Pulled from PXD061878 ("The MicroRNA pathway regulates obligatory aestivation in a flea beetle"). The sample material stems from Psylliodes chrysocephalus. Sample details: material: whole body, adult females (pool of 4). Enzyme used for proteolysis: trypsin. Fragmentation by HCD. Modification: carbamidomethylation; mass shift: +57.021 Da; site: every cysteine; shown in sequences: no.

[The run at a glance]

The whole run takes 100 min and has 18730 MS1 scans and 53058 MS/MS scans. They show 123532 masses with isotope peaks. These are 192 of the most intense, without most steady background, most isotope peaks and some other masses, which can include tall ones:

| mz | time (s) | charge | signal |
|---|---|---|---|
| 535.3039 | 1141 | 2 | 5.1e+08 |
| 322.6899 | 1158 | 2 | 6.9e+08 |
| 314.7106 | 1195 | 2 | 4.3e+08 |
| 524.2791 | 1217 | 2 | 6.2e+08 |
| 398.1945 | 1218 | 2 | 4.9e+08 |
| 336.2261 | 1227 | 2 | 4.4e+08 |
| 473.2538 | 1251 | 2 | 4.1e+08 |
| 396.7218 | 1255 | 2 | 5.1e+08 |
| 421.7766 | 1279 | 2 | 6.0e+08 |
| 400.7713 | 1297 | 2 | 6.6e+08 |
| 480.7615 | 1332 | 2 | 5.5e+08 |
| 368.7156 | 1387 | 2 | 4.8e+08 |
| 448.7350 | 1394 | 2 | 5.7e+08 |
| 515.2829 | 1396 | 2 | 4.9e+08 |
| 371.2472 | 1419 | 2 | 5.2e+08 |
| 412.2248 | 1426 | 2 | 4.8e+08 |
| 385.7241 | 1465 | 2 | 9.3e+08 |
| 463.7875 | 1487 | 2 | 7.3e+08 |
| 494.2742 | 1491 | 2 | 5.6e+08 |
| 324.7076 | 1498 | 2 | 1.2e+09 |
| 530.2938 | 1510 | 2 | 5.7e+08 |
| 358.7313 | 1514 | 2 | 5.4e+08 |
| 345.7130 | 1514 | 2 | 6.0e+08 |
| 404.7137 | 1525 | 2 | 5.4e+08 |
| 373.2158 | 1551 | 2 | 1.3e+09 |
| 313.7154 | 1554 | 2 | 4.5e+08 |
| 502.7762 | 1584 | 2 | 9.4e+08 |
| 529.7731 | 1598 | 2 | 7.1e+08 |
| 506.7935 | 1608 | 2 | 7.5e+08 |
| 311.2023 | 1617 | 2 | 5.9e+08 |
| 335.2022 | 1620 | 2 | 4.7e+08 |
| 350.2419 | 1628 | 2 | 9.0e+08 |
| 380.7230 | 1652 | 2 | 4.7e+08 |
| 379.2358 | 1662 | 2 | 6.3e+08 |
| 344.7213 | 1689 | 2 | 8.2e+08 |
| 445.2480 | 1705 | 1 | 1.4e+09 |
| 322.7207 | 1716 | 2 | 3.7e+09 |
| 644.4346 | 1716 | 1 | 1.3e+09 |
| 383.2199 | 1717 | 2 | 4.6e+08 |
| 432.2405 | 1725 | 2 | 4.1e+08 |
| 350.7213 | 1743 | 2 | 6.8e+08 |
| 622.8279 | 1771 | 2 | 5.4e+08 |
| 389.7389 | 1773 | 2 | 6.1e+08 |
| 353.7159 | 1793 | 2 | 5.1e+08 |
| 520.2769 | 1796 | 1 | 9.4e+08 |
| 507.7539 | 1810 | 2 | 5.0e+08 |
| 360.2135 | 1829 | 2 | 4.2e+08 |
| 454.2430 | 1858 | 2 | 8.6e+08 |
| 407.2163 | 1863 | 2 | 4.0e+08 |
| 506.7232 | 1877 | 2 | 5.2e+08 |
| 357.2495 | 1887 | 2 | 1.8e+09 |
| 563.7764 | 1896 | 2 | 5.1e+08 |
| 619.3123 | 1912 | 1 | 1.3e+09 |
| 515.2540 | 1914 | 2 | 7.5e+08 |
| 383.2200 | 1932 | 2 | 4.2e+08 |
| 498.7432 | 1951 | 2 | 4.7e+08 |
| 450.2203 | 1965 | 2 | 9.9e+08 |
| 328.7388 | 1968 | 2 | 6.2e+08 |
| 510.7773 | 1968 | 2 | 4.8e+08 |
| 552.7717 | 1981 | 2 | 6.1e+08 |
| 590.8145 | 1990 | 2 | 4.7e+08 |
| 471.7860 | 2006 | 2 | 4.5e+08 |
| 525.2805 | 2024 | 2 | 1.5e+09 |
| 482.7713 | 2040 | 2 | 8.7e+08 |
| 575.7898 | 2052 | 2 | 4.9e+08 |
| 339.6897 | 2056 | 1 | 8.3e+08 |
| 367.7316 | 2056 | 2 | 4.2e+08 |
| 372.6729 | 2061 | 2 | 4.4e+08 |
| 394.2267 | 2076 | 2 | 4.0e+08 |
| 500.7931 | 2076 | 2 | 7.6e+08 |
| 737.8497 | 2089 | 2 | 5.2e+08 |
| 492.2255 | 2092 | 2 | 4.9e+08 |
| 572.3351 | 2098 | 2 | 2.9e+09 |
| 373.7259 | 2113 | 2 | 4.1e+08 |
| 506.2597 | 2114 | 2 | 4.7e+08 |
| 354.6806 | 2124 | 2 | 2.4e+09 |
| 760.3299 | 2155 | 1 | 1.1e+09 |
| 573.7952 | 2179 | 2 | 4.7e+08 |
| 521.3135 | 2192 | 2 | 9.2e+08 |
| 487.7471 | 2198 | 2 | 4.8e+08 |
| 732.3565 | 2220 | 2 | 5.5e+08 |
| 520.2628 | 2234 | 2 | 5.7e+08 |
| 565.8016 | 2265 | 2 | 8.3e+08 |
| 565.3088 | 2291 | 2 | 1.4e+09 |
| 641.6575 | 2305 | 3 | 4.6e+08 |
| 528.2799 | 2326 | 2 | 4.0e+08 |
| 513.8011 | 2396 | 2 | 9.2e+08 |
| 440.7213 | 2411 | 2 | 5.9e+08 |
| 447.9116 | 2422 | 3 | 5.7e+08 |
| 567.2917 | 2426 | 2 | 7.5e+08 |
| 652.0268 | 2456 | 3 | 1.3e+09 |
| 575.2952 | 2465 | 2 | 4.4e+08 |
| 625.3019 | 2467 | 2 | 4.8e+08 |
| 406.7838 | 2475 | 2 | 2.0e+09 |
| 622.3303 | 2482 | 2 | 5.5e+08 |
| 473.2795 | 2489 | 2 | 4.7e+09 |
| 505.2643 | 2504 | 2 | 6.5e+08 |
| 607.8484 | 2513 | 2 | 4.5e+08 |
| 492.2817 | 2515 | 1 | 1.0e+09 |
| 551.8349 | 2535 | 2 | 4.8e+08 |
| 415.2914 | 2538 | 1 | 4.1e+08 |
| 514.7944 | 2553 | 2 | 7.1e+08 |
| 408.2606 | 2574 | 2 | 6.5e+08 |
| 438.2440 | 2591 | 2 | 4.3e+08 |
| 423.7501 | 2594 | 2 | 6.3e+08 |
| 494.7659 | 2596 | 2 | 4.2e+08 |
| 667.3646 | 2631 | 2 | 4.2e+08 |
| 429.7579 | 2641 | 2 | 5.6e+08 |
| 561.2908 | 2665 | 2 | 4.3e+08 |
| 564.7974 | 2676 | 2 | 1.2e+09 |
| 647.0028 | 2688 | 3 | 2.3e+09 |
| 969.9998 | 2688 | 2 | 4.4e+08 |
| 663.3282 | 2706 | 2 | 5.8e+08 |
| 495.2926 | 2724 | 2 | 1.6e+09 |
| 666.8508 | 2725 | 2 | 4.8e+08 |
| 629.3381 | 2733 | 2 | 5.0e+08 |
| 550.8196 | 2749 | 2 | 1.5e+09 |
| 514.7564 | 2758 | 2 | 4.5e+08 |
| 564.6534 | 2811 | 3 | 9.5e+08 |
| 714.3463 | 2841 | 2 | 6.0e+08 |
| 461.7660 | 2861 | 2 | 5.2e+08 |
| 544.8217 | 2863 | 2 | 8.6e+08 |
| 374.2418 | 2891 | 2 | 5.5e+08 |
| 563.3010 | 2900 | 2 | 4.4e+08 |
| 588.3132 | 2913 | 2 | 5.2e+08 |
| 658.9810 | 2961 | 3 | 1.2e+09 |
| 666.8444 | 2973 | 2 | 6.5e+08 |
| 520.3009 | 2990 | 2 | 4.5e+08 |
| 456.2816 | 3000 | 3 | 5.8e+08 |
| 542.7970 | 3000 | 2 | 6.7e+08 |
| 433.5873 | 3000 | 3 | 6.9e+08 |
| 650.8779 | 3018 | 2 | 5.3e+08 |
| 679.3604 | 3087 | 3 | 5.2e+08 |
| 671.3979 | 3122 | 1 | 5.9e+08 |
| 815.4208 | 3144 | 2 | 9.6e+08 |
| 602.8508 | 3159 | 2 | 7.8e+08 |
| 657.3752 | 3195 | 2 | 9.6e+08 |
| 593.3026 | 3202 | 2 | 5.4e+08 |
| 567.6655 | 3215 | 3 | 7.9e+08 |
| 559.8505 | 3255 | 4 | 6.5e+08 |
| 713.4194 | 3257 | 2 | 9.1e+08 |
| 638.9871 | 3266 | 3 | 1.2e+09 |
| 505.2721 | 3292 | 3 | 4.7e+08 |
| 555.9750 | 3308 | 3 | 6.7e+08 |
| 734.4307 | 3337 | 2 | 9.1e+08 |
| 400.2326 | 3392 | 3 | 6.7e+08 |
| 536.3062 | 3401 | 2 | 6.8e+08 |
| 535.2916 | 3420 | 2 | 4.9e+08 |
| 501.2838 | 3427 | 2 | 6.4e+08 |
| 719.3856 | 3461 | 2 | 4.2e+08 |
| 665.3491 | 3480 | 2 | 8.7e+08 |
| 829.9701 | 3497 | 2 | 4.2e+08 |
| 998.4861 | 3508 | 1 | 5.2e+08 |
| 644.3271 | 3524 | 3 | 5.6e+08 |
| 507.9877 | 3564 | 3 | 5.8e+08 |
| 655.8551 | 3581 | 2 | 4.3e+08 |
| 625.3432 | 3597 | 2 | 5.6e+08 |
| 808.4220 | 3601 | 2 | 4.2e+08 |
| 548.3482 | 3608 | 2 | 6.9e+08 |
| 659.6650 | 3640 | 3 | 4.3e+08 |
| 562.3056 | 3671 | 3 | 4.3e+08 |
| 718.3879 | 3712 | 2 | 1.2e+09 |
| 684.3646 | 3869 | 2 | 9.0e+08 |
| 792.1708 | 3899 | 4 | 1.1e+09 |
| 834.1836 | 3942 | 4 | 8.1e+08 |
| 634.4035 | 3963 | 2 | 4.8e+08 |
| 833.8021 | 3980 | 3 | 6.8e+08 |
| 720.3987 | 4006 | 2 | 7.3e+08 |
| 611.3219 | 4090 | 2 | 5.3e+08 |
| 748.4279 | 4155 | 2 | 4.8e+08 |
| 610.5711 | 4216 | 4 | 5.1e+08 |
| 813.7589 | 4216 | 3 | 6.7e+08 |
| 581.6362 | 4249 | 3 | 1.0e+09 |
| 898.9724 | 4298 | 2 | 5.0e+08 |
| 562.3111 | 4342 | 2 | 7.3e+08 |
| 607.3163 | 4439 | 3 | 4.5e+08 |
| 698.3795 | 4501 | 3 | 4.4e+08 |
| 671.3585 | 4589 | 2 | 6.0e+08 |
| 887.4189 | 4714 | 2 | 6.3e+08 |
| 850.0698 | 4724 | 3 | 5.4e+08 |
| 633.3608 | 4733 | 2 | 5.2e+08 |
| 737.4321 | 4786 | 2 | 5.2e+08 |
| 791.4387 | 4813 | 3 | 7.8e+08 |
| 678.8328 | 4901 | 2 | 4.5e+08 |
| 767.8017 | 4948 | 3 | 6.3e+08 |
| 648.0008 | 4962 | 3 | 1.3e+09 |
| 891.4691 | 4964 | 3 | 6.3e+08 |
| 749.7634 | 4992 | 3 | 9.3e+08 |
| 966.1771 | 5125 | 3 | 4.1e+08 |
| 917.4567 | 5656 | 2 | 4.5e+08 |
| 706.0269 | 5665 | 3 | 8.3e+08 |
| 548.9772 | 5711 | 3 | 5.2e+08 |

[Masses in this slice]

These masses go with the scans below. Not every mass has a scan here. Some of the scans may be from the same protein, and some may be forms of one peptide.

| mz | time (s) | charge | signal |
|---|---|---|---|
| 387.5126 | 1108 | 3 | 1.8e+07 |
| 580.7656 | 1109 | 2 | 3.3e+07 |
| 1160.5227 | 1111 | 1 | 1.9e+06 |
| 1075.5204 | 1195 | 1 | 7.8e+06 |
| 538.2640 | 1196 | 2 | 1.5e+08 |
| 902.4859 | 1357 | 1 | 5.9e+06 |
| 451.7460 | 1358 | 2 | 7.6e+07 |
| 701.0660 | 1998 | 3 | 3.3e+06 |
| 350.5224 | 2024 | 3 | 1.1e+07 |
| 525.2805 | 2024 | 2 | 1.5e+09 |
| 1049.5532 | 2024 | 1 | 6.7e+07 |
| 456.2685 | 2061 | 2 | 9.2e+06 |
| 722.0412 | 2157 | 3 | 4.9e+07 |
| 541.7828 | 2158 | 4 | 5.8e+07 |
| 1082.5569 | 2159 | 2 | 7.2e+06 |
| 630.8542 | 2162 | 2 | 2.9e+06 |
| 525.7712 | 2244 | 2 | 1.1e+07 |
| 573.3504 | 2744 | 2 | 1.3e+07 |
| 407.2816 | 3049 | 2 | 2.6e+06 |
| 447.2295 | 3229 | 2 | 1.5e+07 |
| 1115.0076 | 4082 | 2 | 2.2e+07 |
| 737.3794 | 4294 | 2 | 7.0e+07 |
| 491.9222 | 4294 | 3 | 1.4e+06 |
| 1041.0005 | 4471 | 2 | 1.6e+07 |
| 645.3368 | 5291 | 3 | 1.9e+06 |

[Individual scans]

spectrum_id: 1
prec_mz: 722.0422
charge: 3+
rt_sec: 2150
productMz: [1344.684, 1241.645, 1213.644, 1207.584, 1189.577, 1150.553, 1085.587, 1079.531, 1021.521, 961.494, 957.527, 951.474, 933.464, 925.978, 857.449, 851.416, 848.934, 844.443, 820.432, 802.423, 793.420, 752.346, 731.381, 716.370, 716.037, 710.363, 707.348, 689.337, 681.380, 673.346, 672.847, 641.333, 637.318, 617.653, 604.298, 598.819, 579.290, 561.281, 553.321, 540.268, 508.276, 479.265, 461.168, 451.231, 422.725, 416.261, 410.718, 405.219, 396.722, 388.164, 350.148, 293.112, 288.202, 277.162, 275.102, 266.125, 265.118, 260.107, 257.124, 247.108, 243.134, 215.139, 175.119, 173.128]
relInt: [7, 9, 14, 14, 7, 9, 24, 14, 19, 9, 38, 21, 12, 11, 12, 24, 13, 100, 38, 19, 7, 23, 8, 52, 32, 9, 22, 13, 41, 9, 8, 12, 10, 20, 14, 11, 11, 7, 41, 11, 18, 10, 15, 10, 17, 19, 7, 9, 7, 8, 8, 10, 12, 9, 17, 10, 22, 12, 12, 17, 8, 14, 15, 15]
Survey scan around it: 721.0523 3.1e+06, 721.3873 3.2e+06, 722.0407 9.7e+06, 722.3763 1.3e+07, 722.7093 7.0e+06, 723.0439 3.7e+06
Potential peptides:
#1 ELAHQQIMQQIYQHQLR, 99%
Source protein: Uncharacterized protein (PSYICH_LOCUS1702, A0A9P0CBI3)
Fragment matches:
mz,ion
844.443,y6+
716.370,parent-NH3+++
553.321,y4+
681.380,y5+
957.527,y7+
820.432,b7+
716.037,parent-H2O+++
1085.587,y8+
707.348,b6+
951.474,b8+
617.653,y14+++
416.261,y3+
802.423,b7-H2O+
422.725,y6++
175.119,y1+
604.298,b10++
1079.531,b9+
215.139,a2+
1213.644,y9+
1207.584,b10+
689.337,b6-H2O+
848.934,y13-NH3++
288.202,y2+
641.333,y15+++
257.124,int QQ
857.449,y13++
260.107,int MQ
933.464,b8-H2O+
540.268,b9++
925.978,y14++
579.290,b5+
266.125,int HQ
479.265,y7++
451.231,b4+
961.494,y15++
277.162,y4++
673.346,y10++ isotope
672.847,y10++
243.134,b2+
388.164,int MQQ
1344.684,y10+
410.718,b7++
793.420,y12++
561.281,b5-H2O+
1189.577,b10-H2O+
Looks chimeric with: EYEGLVDEPTYK (2+, m/z 721.84): b2+ 293.112, y4+ 508.276, y5+ 637.318, y6+ 752.346, y7+ 851.416, y9+ 1021.521

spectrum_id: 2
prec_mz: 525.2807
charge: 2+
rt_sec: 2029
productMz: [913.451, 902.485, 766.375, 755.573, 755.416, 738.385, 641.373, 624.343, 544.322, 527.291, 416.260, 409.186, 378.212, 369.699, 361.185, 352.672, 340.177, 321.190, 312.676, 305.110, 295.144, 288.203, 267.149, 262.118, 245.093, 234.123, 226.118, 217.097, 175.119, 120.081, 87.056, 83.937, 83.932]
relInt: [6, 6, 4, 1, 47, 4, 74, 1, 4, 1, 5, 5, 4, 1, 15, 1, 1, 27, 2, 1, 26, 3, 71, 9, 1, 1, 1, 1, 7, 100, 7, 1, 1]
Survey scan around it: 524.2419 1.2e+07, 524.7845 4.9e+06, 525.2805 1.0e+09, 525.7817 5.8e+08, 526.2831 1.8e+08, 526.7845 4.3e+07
Potential peptides:
#1 FFNPQQLR, 99%
Source protein: Uncharacterized protein (PSYICH_LOCUS1702, A0A9P0CBI3)
Fragment matches:
mz,ion
120.081,imm(F)
641.373,y5+
267.149,a2+
755.416,y6+
321.190,y5++
295.144,b2+
262.118,int FN
175.119,y1+
87.056,imm(N)
902.485,y7+
416.260,y3+
409.186,b3+
378.212,y6++
544.322,y4+
738.385,y6-NH3+
288.203,y2+
312.676,y5-NH3++
624.343,y5-NH3+
234.123,int FN-CO
226.118,int PQ
369.699,y6-NH3++
527.291,y4-NH3+

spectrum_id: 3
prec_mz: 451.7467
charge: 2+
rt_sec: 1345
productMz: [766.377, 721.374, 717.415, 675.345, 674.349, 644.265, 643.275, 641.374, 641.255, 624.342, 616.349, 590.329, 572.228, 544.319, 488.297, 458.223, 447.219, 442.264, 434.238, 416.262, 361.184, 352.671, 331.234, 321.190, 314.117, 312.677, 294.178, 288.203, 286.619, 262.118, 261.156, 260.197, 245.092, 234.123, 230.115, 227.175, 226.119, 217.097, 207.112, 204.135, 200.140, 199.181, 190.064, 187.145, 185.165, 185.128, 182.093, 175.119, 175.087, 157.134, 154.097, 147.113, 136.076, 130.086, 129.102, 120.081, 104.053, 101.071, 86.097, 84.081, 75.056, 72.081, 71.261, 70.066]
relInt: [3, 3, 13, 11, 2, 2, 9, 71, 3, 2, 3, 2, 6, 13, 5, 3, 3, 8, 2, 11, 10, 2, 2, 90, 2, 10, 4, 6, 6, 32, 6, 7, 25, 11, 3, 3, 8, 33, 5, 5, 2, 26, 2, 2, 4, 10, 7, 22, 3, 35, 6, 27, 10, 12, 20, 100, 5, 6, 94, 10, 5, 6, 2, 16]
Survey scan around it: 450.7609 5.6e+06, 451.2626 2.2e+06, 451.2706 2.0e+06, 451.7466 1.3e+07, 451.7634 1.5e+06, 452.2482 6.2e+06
Compared with scan 2, the neutral mass is about 147.07 Da lighter. Recurring here: scan 2's y1+, y2+, y3+, y4+, y5+ and y5++. Shifted by that mass: that scan's b3+ to 262.118 (b2+ here).
Potential peptides:
#1 FNPQQLR, 98%
Source protein: Uncharacterized protein (PSYICH_LOCUS1702, A0A9P0CBI3)
Fragment matches:
mz,ion
120.081,imm(F)
86.097,imm(L/I)
321.190,y5++
641.374,y5+
262.118,b2+
245.092,b2-NH3+
175.119,y1+
70.066,imm(P)
544.319,y4+
234.123,a2+
416.262,y3+
312.677,y5-NH3++
226.119,int PQ
101.071,imm(Q)
288.203,y2+
624.342,y5-NH3+

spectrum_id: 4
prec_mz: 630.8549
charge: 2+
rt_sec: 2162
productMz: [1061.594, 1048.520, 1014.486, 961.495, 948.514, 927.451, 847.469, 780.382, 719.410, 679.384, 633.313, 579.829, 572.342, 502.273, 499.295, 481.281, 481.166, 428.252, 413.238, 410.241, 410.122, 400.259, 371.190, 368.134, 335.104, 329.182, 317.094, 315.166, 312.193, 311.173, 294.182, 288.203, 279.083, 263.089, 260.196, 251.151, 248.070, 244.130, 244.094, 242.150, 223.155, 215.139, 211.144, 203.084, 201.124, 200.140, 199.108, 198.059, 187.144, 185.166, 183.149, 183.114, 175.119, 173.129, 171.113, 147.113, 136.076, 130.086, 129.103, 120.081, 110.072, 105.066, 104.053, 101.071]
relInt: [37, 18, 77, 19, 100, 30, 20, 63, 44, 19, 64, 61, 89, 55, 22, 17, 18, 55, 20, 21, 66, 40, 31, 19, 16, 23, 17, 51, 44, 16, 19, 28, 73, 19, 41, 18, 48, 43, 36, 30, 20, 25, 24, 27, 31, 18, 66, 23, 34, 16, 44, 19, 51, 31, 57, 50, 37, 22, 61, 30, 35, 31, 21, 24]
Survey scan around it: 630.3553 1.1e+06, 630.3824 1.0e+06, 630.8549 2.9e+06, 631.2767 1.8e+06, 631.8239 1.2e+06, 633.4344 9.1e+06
Potential peptides:
#1 TPITQFPSQIK at M+1, 99%
Source protein: Calponin-homology (CH) domain-containing protein (PSYICH_LOCUS10313, A0A9P0CZX9)
Fragment matches:
mz,ion
948.514,y8+
572.342,y5+
199.108,b2+
129.103,y1-H2O+
579.829,y10++
171.113,a2+
147.113,y1+
312.193,b3+
719.410,y6+
260.196,y2+
1061.594,y9+
120.081,imm(F)
101.071,imm(Q)
329.182,int SQI
130.086,y1-NH3+
413.238,b4+
847.469,y7+
294.182,b3-H2O+
311.173,int SQI-H2O

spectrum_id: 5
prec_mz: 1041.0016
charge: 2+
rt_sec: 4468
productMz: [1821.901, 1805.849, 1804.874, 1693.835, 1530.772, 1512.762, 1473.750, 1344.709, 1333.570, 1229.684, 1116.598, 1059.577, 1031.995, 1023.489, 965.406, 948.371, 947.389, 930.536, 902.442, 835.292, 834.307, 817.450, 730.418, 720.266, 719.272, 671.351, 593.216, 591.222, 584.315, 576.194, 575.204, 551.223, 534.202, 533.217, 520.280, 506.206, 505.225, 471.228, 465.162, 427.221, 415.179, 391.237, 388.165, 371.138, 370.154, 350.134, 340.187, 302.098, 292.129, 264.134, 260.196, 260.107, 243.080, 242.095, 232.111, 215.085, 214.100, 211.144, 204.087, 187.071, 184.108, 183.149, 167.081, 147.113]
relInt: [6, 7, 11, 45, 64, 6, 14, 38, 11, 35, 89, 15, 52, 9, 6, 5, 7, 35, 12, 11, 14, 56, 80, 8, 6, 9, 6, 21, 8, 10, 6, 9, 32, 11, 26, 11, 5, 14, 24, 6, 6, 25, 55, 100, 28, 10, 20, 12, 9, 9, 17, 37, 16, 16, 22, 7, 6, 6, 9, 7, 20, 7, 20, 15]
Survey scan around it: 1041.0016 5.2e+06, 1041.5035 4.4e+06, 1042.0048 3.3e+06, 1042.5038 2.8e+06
Potential peptides:
#1 QMQYGEDLGELSPIEMLK, 99%
Source protein: Uncharacterized protein (PSYICH_LOCUS1702, A0A9P0CBI3)
Fragment matches:
mz,ion
371.138,b3-NH3+
1116.598,y10+
730.418,y6+
1530.772,y14+
817.450,y7+
388.165,b3+
1031.995,parent-H2O++
1693.835,y15+
1344.709,y12+
260.107,b2+
1229.684,y11+
930.536,y8+
534.202,b4-NH3+
370.154,b3-H2O+
520.280,y4+
391.237,y3+
465.162,int YGED
232.111,a2+
591.222,b5-NH3+
340.187,int PIE
260.196,y2+
242.095,b2-H2O+
243.080,b2-NH3+
147.113,y1+
1059.577,y9+
1473.750,y13+
471.228,int PIEM
834.307,b7-H2O+
302.098,int GED
902.442,y16-H2O++
1804.874,y16-NH3+
835.292,b7-NH3+
1333.570,b12-H2O+
533.217,b4-H2O+
350.134,int YGE
551.223,b4+
264.134,int QY-CO
292.129,int QY
720.266,b6-NH3+
584.315,int PIEML
187.071,int GE
947.389,b8-H2O+
183.149,int PI-CO
427.221,int ELSP
1821.901,y16+
1512.762,y14-H2O+
211.144,int PI
415.179,int GEDL
965.406,b8+
948.371,b8-NH3+

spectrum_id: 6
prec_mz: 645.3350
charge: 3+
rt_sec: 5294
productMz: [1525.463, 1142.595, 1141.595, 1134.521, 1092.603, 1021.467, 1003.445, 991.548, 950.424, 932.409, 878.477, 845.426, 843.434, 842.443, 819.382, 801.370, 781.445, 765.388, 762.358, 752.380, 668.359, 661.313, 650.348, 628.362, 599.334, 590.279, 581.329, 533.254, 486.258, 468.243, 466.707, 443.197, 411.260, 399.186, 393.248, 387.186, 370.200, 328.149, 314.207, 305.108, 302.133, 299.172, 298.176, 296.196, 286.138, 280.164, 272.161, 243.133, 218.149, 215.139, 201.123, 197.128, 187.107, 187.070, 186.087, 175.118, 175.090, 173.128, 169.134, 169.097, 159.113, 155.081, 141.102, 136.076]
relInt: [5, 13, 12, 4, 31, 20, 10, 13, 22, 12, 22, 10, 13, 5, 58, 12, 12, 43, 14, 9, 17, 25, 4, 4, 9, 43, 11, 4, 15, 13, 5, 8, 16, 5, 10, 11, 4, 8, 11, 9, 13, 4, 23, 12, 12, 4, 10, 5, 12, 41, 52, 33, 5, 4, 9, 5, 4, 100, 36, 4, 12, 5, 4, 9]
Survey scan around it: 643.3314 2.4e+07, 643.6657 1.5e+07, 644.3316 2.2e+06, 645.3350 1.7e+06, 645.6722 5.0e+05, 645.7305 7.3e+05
Potential peptides:
#1 SLADVISLLAMGTAGGEEAK at M+1, 99%
Source protein: 26S proteasome non-ATPase regulatory subunit 2 (PSYICH_LOCUS2132, A0A9P0G389)
Fragment matches:
mz,ion
173.128,a2+
819.382,y9+
201.123,b2+
765.388,y16-NH3++
590.279,y6+
661.313,y7+
950.424,y10+
1021.467,y11+
668.359,b7-H2O+
486.258,b5+
762.358,y8+
468.243,b5-H2O+
218.149,y2+
286.138,int ADV
781.445,b8-H2O+
801.370,y9-H2O+
296.196,int ISL-H2O
932.409,y10-H2O+
387.186,b4+
314.207,int ISL
581.329,b6-H2O+
1003.445,y11-H2O+
272.161,b3+
599.334,b6+
186.087,int AGG
466.707,y10-H2O++
533.254,y5+
187.070,int AD

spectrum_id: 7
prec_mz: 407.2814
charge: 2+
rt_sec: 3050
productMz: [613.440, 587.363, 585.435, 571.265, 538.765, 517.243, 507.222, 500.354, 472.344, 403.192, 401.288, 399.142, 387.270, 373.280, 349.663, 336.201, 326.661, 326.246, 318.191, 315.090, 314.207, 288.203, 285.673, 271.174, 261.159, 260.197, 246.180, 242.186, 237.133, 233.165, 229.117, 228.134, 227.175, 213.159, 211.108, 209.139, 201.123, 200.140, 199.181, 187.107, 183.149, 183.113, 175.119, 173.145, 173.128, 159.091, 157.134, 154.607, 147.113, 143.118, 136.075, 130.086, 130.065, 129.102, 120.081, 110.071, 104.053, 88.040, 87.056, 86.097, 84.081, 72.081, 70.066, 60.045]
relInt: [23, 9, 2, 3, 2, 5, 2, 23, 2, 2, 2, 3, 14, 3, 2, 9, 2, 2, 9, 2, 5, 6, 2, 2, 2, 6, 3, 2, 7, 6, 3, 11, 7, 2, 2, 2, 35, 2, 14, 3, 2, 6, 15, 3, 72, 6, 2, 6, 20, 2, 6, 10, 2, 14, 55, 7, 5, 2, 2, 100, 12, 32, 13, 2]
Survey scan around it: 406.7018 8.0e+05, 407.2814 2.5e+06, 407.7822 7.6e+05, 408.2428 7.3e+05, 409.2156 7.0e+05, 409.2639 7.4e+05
Potential peptides:
#1 SLLLVLR, 98%
Source protein: ABC1 atypical kinase-like domain-containing protein (PSYICH_LOCUS13703, A0A9P0DB58)
Fragment matches:
mz,ion
86.097,imm(L/I)
173.128,a2+
201.123,b2+
72.081,imm(V)
500.354,y4+
613.440,y5+
175.119,y1+
387.270,y3+
199.181,int LL-CO
227.175,int LL
288.203,y2+
183.113,b2-H2O+
314.207,b3+
213.159,int LV
271.174,y2-NH3+
60.045,a1+
326.246,int LLV

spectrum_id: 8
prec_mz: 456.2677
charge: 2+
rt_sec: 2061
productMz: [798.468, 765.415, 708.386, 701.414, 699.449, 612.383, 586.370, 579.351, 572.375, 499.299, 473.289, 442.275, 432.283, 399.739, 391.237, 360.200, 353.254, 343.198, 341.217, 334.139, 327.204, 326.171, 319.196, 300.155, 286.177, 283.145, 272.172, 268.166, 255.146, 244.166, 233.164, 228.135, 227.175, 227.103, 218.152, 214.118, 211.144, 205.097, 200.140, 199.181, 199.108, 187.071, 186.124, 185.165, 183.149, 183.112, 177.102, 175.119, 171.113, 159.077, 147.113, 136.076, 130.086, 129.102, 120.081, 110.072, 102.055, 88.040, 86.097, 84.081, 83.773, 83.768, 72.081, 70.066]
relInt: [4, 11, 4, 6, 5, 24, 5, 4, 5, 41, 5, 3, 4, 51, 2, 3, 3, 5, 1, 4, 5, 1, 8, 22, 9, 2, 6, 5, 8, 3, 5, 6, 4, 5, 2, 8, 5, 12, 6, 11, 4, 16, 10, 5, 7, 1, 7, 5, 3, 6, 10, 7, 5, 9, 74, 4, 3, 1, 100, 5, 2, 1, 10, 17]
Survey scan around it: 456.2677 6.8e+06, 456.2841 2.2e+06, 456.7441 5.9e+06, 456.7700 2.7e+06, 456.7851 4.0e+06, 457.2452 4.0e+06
Potential peptides: no confident match
A peptide near this m/z would explain some peaks: FGEFITAK (2+, m/z 456.74): y1+ 147.113, b2+ 205.097, y2+ 218.152, y3+ 319.196, b3+ 334.139, y4+ 432.283, y5+ 579.351, y7+ 765.415

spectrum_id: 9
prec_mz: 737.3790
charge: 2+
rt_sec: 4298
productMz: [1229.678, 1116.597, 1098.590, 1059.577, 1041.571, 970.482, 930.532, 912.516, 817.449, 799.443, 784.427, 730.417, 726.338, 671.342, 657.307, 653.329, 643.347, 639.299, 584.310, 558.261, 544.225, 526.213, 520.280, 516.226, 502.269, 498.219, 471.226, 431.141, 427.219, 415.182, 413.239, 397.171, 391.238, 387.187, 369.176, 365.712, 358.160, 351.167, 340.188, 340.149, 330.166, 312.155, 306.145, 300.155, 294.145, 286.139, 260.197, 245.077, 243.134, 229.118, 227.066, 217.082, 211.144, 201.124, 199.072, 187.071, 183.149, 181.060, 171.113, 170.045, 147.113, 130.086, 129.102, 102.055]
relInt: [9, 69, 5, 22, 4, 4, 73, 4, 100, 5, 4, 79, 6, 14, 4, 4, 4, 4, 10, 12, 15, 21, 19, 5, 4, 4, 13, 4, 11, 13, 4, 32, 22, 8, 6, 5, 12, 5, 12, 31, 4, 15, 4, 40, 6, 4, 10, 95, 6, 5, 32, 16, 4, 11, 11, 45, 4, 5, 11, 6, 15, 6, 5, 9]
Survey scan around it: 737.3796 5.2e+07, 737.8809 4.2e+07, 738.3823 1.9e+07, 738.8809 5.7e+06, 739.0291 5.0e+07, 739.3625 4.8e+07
Compared with scan 5, this peptide measures about 607.25 Da lighter. Recurring here: that scan's y3+, y4+, y6+, y7+, y8+, y9+, y10+ and y11+. Shifted by that mass: that scan's b8+ to 358.160 (b3+ here).
Potential peptides:
#1 EDLGELSPIEMLK, 99%
Source protein: Uncharacterized protein (PSYICH_LOCUS1702, A0A9P0CBI3)
Fragment matches:
mz,ion
817.449,y7+
245.077,b2+
730.417,y6+
930.532,y8+
1116.597,y10+
187.071,int GE
300.155,int LGE
397.171,b4-H2O+
227.066,b2-H2O+
340.149,b3-H2O+
391.238,y3+
1059.577,y9+
526.213,b5-H2O+
520.280,y4+
217.082,a2+
147.113,y1+
544.225,b5+
415.182,b4+
471.226,int PIEM
358.160,b3+
340.188,int PIE
171.113,int LG
427.219,int ELSP
201.124,int LS
260.197,y2+
584.310,int PIEML
102.055,a1+
1229.678,y11+
387.187,a4+
130.086,y1-NH3+
243.134,int EL
516.226,a5+
229.118,int DL
129.102,y1-H2O+
365.712,y6++
1098.590,y10-H2O+
799.443,y7-H2O+
183.149,int PI-CO
1041.571,y9-H2O+
413.239,int LGEL
286.139,int DLG
330.166,a3+
502.269,y4-H2O+
639.299,b6-H2O+
912.516,y8-H2O+
211.144,int PI
657.307,b6+

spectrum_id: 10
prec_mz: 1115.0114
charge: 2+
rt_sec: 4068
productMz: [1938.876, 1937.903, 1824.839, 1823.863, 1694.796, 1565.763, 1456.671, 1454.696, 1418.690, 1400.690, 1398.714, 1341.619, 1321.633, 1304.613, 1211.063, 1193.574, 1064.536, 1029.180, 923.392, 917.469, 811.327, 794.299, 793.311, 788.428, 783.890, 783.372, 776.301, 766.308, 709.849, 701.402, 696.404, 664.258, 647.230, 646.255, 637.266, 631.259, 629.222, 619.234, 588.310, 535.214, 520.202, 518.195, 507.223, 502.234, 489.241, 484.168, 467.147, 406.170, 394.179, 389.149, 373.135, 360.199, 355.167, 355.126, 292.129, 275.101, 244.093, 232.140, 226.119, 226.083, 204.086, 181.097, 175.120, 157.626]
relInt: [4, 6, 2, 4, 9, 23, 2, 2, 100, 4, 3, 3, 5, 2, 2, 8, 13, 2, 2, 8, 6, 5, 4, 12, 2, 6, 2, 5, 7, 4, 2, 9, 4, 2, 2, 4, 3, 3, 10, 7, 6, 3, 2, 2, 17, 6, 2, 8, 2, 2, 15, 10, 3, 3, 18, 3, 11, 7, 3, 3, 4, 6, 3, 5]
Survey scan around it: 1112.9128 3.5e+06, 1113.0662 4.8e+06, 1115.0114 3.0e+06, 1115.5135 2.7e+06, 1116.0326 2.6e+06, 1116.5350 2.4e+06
Potential peptides:
#1 YQNEEFPQEFESLVEQGR, 99%
Source protein: Uncharacterized protein (PSYICH_LOCUS1702, A0A9P0CBI3)
Fragment matches:
mz,ion
1418.690,y12+
1565.763,y13+
292.129,b2+
489.241,y4+
373.135,int NEE
1064.536,y9+
788.428,y7+
244.093,int NE
588.310,y5+
360.199,y3+
664.258,b5+
1694.796,y14+
917.469,y8+
1193.574,y10+
406.170,b3+
535.214,b4+
709.849,y12++
232.140,y2+
1937.903,y16+
520.202,int NEEF
811.327,b6+
794.299,b6-NH3+
1321.633,y11+
701.402,y6+
1400.690,y12-H2O+
647.230,b5-NH3+
1823.863,y15+
793.311,b6-H2O+
275.101,b2-NH3+
355.126,int NEE-H2O
175.120,y1+
226.083,int NE-H2O
226.119,int PQ
518.195,b4-NH3+
646.255,b5-H2O+
507.223,a4+
1304.613,y11-NH3+
389.149,b3-NH3+

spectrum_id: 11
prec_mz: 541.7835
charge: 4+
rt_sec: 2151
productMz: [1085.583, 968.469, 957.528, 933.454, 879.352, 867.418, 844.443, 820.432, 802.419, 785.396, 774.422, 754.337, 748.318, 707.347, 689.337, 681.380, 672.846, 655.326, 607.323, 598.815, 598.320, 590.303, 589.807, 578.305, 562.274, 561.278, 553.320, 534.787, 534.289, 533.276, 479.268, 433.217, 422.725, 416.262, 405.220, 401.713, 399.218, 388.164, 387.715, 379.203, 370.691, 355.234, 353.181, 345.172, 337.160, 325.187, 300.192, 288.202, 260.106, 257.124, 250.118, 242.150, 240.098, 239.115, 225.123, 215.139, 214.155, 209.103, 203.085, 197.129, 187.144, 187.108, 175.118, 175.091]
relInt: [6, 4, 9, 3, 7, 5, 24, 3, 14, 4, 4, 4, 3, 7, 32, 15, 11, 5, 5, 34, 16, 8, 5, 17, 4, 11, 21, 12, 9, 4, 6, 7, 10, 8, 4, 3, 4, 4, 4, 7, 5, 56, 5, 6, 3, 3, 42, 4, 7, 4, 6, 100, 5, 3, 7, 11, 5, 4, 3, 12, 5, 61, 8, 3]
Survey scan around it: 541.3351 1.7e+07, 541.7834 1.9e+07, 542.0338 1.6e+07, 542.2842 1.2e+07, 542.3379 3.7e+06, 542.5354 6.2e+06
The same neutral mass as scan 1, at another charge and at about the same time. The peaks in common include scan 1's y4+, y5+, y6+, y6++, y7+, y7++, y8+ and y10++.
Potential peptides:
#1 ELAHQQIMQQIYQHQLR, 99%
Source protein: Uncharacterized protein (PSYICH_LOCUS1702, A0A9P0CBI3)
Fragment matches:
mz,ion
598.815,y9-NH3++
689.337,b6-H2O+
844.443,y6+
553.320,y4+
681.380,y5+
802.419,b7-H2O+
534.787,y8-NH3++
215.139,a2+
672.846,y10++
561.278,b5-H2O+
422.725,y6++
957.528,y7+
175.118,y1+
416.262,y3+
225.123,b2-H2O+
433.217,b4-H2O+
707.347,b6+
345.172,b6-H2O++
479.268,y7++
1085.583,y8+
607.323,y9++
288.202,y2+
405.220,y9+++
388.164,int MQQ
533.276,int QQIY
820.432,b7+
337.160,int AHQ
933.454,b8-H2O+
401.713,b7-H2O++

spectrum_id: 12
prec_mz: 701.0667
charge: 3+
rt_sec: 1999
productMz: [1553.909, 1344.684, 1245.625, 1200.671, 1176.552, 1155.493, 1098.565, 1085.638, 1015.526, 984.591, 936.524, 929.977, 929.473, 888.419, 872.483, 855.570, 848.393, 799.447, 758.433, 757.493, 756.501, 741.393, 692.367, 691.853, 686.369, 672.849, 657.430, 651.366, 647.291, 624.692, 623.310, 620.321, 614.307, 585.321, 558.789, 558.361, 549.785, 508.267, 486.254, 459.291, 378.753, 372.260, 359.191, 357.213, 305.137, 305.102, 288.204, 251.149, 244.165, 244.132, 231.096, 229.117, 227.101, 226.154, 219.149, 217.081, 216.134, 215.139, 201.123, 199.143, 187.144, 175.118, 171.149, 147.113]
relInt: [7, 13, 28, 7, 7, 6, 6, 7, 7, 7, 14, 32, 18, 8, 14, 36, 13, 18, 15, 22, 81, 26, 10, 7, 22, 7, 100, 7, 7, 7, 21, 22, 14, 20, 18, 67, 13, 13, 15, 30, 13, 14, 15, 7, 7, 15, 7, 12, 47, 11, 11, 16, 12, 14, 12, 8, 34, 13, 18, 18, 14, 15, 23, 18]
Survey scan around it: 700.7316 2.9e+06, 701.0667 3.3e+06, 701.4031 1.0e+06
Potential peptides:
#1 IDKEVTITDTEVVVVSKPK at M+1, 99%
Source protein: Calponin-homology (CH) domain-containing protein (PSYICH_LOCUS10313, A0A9P0CZX9)
Fragment matches:
mz,ion
657.430,y6+
756.501,y7+
558.361,y5+
244.165,y2+
855.570,y8+
216.134,int SK
459.291,y4+
1245.625,b11+
171.149,int VV-CO
686.369,b6+
623.310,b11++
585.321,b5+
199.143,int VV
201.123,a2+
558.789,b10++
147.113,y1+
799.447,b7+
229.117,b2+
486.254,b4+
758.433,y14++
372.260,y3+
936.524,y17++
872.483,y16++
226.154,y2-H2O+
614.307,b11-H2O++
187.144,int TI-CO
378.753,y7++
508.267,b9++
215.139,int TI
549.785,b10-H2O++
1344.684,b12+
231.096,int TE
217.081,int TD
624.692,y17+++
1015.526,b9+
357.213,b3+
651.366,y12++
672.849,b12++
1085.638,y10+
984.591,y9+
1200.671,y11+
1098.565,b10-H2O+

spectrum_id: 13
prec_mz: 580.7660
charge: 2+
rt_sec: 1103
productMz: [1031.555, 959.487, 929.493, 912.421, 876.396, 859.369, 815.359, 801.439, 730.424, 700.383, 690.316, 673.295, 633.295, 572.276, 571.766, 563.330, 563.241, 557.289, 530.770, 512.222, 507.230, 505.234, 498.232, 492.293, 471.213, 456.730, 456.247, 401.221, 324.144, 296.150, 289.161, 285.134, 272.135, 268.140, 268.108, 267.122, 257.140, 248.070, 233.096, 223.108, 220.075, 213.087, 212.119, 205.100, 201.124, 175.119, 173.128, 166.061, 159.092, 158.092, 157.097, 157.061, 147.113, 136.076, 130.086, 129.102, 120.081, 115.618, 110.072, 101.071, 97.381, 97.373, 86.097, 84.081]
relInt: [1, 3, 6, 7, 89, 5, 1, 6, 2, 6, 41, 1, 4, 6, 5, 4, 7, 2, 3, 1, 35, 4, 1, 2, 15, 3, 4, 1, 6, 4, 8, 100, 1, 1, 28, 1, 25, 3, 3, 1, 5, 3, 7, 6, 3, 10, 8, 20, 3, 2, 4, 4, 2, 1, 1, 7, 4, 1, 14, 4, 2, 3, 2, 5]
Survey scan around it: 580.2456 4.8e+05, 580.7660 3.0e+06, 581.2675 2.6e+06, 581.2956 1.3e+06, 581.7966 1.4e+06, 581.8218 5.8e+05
Potential peptides:
#1 FHWGQSENR, 99%
Source protein: Uncharacterized protein (PSYICH_LOCUS1702, A0A9P0CBI3)
Fragment matches:
mz,ion
285.134,b2+
876.396,y7+
690.316,y6+
507.230,y8++
257.140,a2+
471.213,b3+
110.072,imm(H)
175.119,y1+
289.161,y2+
324.144,int HW
859.369,y7-NH3+
633.295,y5+
505.234,y4+
120.081,imm(F)
101.071,imm(Q)
296.150,int HW-CO
159.092,imm(W)
158.092,y1-NH3+
272.135,y2-NH3+
673.295,y6-NH3+
267.122,b2-H2O+
Looks chimeric with: TMQTHAAVFR (2+, m/z 581.29): b2+ 233.096, y4+ 492.293, y5+ 563.330, y6+ 700.383, y7+ 801.439, y8+ 929.493

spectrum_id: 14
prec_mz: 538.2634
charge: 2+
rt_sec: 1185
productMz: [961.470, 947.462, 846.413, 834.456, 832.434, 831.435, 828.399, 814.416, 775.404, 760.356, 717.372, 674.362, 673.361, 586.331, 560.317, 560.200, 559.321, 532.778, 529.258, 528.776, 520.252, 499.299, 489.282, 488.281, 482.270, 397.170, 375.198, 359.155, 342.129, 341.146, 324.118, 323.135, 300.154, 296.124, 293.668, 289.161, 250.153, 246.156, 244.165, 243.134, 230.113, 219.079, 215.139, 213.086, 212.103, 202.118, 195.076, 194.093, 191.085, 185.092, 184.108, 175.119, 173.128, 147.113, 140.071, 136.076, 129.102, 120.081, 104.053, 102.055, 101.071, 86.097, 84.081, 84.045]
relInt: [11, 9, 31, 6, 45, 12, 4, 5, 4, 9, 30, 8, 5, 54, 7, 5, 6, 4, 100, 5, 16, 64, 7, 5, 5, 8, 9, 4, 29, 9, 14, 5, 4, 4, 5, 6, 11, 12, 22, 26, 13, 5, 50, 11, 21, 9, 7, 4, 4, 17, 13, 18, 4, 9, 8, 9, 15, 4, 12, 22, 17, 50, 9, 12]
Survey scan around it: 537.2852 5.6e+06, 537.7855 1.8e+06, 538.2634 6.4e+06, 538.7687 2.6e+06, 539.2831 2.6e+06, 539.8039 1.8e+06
Potential peptides:
#1 QTEMSPLNR, 99%
Source protein: Uncharacterized protein (PSYICH_LOCUS1702, A0A9P0CBI3)
Fragment matches:
mz,ion
529.258,parent-H2O++
499.299,y4+
586.331,y5+
86.097,imm(L/I)
846.413,y7+
717.372,y6+
342.129,b3-NH3+
102.055,imm(E)
212.103,b2-H2O+
175.119,y1+
101.071,a1+
185.092,int SP
230.113,b2+
104.053,imm(M)
84.045,imm(E-H2O)
213.086,b2-NH3+
250.153,y4++
202.118,a2+
947.462,y8+
341.146,b3-H2O+
289.161,y2+
482.270,y4-NH3+
293.668,y5++
560.200,b5-NH3+
219.079,int MS
191.085,int MS-CO
359.155,b3+
828.399,y7-H2O+
Looks chimeric with: LEGTNAIEAR (2+, m/z 537.29): b2+ 243.134, y2+ 246.156, b3+ 300.154, y3+ 375.198, y4+ 488.281, y5+ 559.321, y6+ 673.361, y8+ 831.435

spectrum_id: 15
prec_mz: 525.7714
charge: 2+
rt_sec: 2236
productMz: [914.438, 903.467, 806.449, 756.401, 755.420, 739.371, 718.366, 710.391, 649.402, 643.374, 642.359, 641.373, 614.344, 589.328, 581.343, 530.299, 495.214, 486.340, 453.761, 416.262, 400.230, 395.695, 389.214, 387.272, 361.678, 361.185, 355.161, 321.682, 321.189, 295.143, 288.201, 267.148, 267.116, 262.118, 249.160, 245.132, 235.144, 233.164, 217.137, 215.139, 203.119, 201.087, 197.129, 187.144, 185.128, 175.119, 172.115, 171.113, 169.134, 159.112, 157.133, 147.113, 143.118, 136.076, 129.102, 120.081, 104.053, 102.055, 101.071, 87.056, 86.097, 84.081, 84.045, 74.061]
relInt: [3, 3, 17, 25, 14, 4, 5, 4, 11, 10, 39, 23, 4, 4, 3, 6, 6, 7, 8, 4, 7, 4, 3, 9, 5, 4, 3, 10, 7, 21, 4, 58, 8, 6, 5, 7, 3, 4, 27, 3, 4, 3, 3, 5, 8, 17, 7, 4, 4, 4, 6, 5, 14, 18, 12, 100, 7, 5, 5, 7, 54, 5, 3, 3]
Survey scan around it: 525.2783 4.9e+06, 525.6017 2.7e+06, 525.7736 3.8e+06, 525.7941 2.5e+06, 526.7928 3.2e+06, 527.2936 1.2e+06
Against scan 2, the neutral mass is about 0.98 Da heavier. Shared peaks include scan 2's b2+, y1+, y2+ and y3+. Shifted by that mass, divided by the ion's charge: that scan's y5+ to 642.359, y5++ to 321.682, y6+ to 756.401, y7+ to 903.467.
Potential peptides:
#1 FFNPQ(deam)QLR, 75%
#2 FFN(deam)PQQLR, 20%
The fragments leave the site open.
Source protein: Uncharacterized protein (PSYICH_LOCUS1702, A0A9P0CBI3)
Fragment matches (first sequence):
mz,ion
120.081,imm(F)
267.148,a2+
86.097,imm(L/I)
642.359,y5+
756.401,y6+
295.143,b2+
175.119,y1+
321.682,y5++
87.056,imm(N)
262.118,int FN
101.071,imm(Q)
416.262,y3+
288.201,y2+
739.371,y6-NH3+
84.045,imm(Q-NH3)
903.467,y7+
355.161,int PQ(deam)Q

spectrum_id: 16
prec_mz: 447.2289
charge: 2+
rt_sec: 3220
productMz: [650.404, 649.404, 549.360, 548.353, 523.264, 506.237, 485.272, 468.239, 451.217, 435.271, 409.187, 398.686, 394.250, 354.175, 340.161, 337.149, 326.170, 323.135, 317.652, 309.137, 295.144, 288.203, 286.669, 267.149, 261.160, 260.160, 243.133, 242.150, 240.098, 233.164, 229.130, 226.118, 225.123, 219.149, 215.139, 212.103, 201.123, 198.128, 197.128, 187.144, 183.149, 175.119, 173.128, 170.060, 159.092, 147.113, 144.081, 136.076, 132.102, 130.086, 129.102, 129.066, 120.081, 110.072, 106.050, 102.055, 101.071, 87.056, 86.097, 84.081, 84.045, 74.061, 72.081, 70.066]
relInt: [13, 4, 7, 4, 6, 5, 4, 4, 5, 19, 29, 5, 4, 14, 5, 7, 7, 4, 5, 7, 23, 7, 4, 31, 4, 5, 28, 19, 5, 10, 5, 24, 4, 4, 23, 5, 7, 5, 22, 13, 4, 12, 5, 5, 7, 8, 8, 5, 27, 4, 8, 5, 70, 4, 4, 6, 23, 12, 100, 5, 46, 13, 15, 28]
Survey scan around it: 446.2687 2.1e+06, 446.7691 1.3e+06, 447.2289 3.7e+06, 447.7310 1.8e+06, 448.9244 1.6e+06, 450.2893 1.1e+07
Relative to scan 2, the neutral mass is about 156.10 Da lighter. Shared peaks include that scan's b2+ and b3+. Moved by the same mass: scan 2's y2+ to 132.102 (y1+ here), y3+ to 260.160 (y2+ here), y5+ to 485.272 (y4+ here).
Potential peptides:
#1 FFNPQQL, 95%
Source protein: Uncharacterized protein (PSYICH_LOCUS1702, A0A9P0CBI3)
Fragment matches:
mz,ion
86.097,imm(L/I)
120.081,imm(F)
84.045,imm(Q-NH3)
267.149,a2+
409.187,b3+
70.066,imm(P)
243.133,y2-NH3+
132.102,y1+
226.118,int PQ
295.144,b2+
101.071,imm(Q)
242.150,y2-H2O+
354.175,int PQQ
87.056,imm(N)
340.161,int NPQ
260.160,y2+
212.103,int NP
506.237,b4+
468.239,y4-NH3+
485.272,y4+

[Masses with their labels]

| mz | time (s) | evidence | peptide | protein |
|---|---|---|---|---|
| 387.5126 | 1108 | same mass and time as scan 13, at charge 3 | FHWGQSENR | Uncharacterized protein (A0A9P0CBI3) |
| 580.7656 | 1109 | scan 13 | FHWGQSENR | Uncharacterized protein (A0A9P0CBI3) |
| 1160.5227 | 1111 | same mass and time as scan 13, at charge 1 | FHWGQSENR | Uncharacterized protein (A0A9P0CBI3) |
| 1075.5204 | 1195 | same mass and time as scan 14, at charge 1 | QTEMSPLNR | Uncharacterized protein (A0A9P0CBI3) |
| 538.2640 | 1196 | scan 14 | QTEMSPLNR | Uncharacterized protein (A0A9P0CBI3) |
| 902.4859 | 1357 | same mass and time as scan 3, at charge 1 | FNPQQLR | Uncharacterized protein (A0A9P0CBI3) |
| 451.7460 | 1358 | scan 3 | FNPQQLR | Uncharacterized protein (A0A9P0CBI3) |
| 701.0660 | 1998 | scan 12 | IDKEVTITDTEVVVVSKPK at M+1 | Calponin-homology (CH) domain-containing protein (A0A9P0CZX9) |
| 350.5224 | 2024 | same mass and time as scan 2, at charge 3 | FFNPQQLR | Uncharacterized protein (A0A9P0CBI3) |
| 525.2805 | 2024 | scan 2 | FFNPQQLR | Uncharacterized protein (A0A9P0CBI3) |
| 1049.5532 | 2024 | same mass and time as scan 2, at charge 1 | FFNPQQLR | Uncharacterized protein (A0A9P0CBI3) |
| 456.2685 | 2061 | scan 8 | unlabelled | - |
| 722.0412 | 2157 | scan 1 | ELAHQQIMQQIYQHQLR | Uncharacterized protein (A0A9P0CBI3) |
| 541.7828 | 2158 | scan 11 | ELAHQQIMQQIYQHQLR | Uncharacterized protein (A0A9P0CBI3) |
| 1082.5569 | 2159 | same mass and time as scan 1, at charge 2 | ELAHQQIMQQIYQHQLR | Uncharacterized protein (A0A9P0CBI3) |
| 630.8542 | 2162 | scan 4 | TPITQFPSQIK at M+1 | Calponin-homology (CH) domain-containing protein (A0A9P0CZX9) |
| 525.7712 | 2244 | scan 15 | FFNPQ(deam)QLR (site uncertain) | Uncharacterized protein (A0A9P0CBI3) |
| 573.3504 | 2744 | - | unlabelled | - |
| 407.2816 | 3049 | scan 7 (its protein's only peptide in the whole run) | SLLLVLR | ABC1 atypical kinase-like domain-containing protein (A0A9P0DB58) (rests on one peptide) |
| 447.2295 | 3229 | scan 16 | FFNPQQL | Uncharacterized protein (A0A9P0CBI3) |
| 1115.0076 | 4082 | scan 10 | YQNEEFPQEFESLVEQGR | Uncharacterized protein (A0A9P0CBI3) |
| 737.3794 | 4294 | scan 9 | EDLGELSPIEMLK | Uncharacterized protein (A0A9P0CBI3) |
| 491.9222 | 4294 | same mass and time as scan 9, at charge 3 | EDLGELSPIEMLK | Uncharacterized protein (A0A9P0CBI3) |
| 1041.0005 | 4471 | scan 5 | QMQYGEDLGELSPIEMLK | Uncharacterized protein (A0A9P0CBI3) |
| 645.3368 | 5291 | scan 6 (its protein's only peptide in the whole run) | SLADVISLLAMGTAGGEEAK at M+1 | 26S proteasome non-ATPase regulatory subunit 2 (A0A9P0G389) (rests on one peptide) |

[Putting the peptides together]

- Scans 1, 2, 3, 5, 9, 10, 11, 13, 14, 15 and 16: 9 peptides of Uncharacterized protein (PSYICH_LOCUS1702, A0A9P0CBI3). These scans cover residues 239-256, 263-288, 301-308 and 312-338 of its 375 residues.
- Scans 4 and 12: 2 peptides of Calponin-homology (CH) domain-containing protein (PSYICH_LOCUS10313, A0A9P0CZX9). These scans cover residues 1442-1460 and 1653-1663 of its 3614 residues.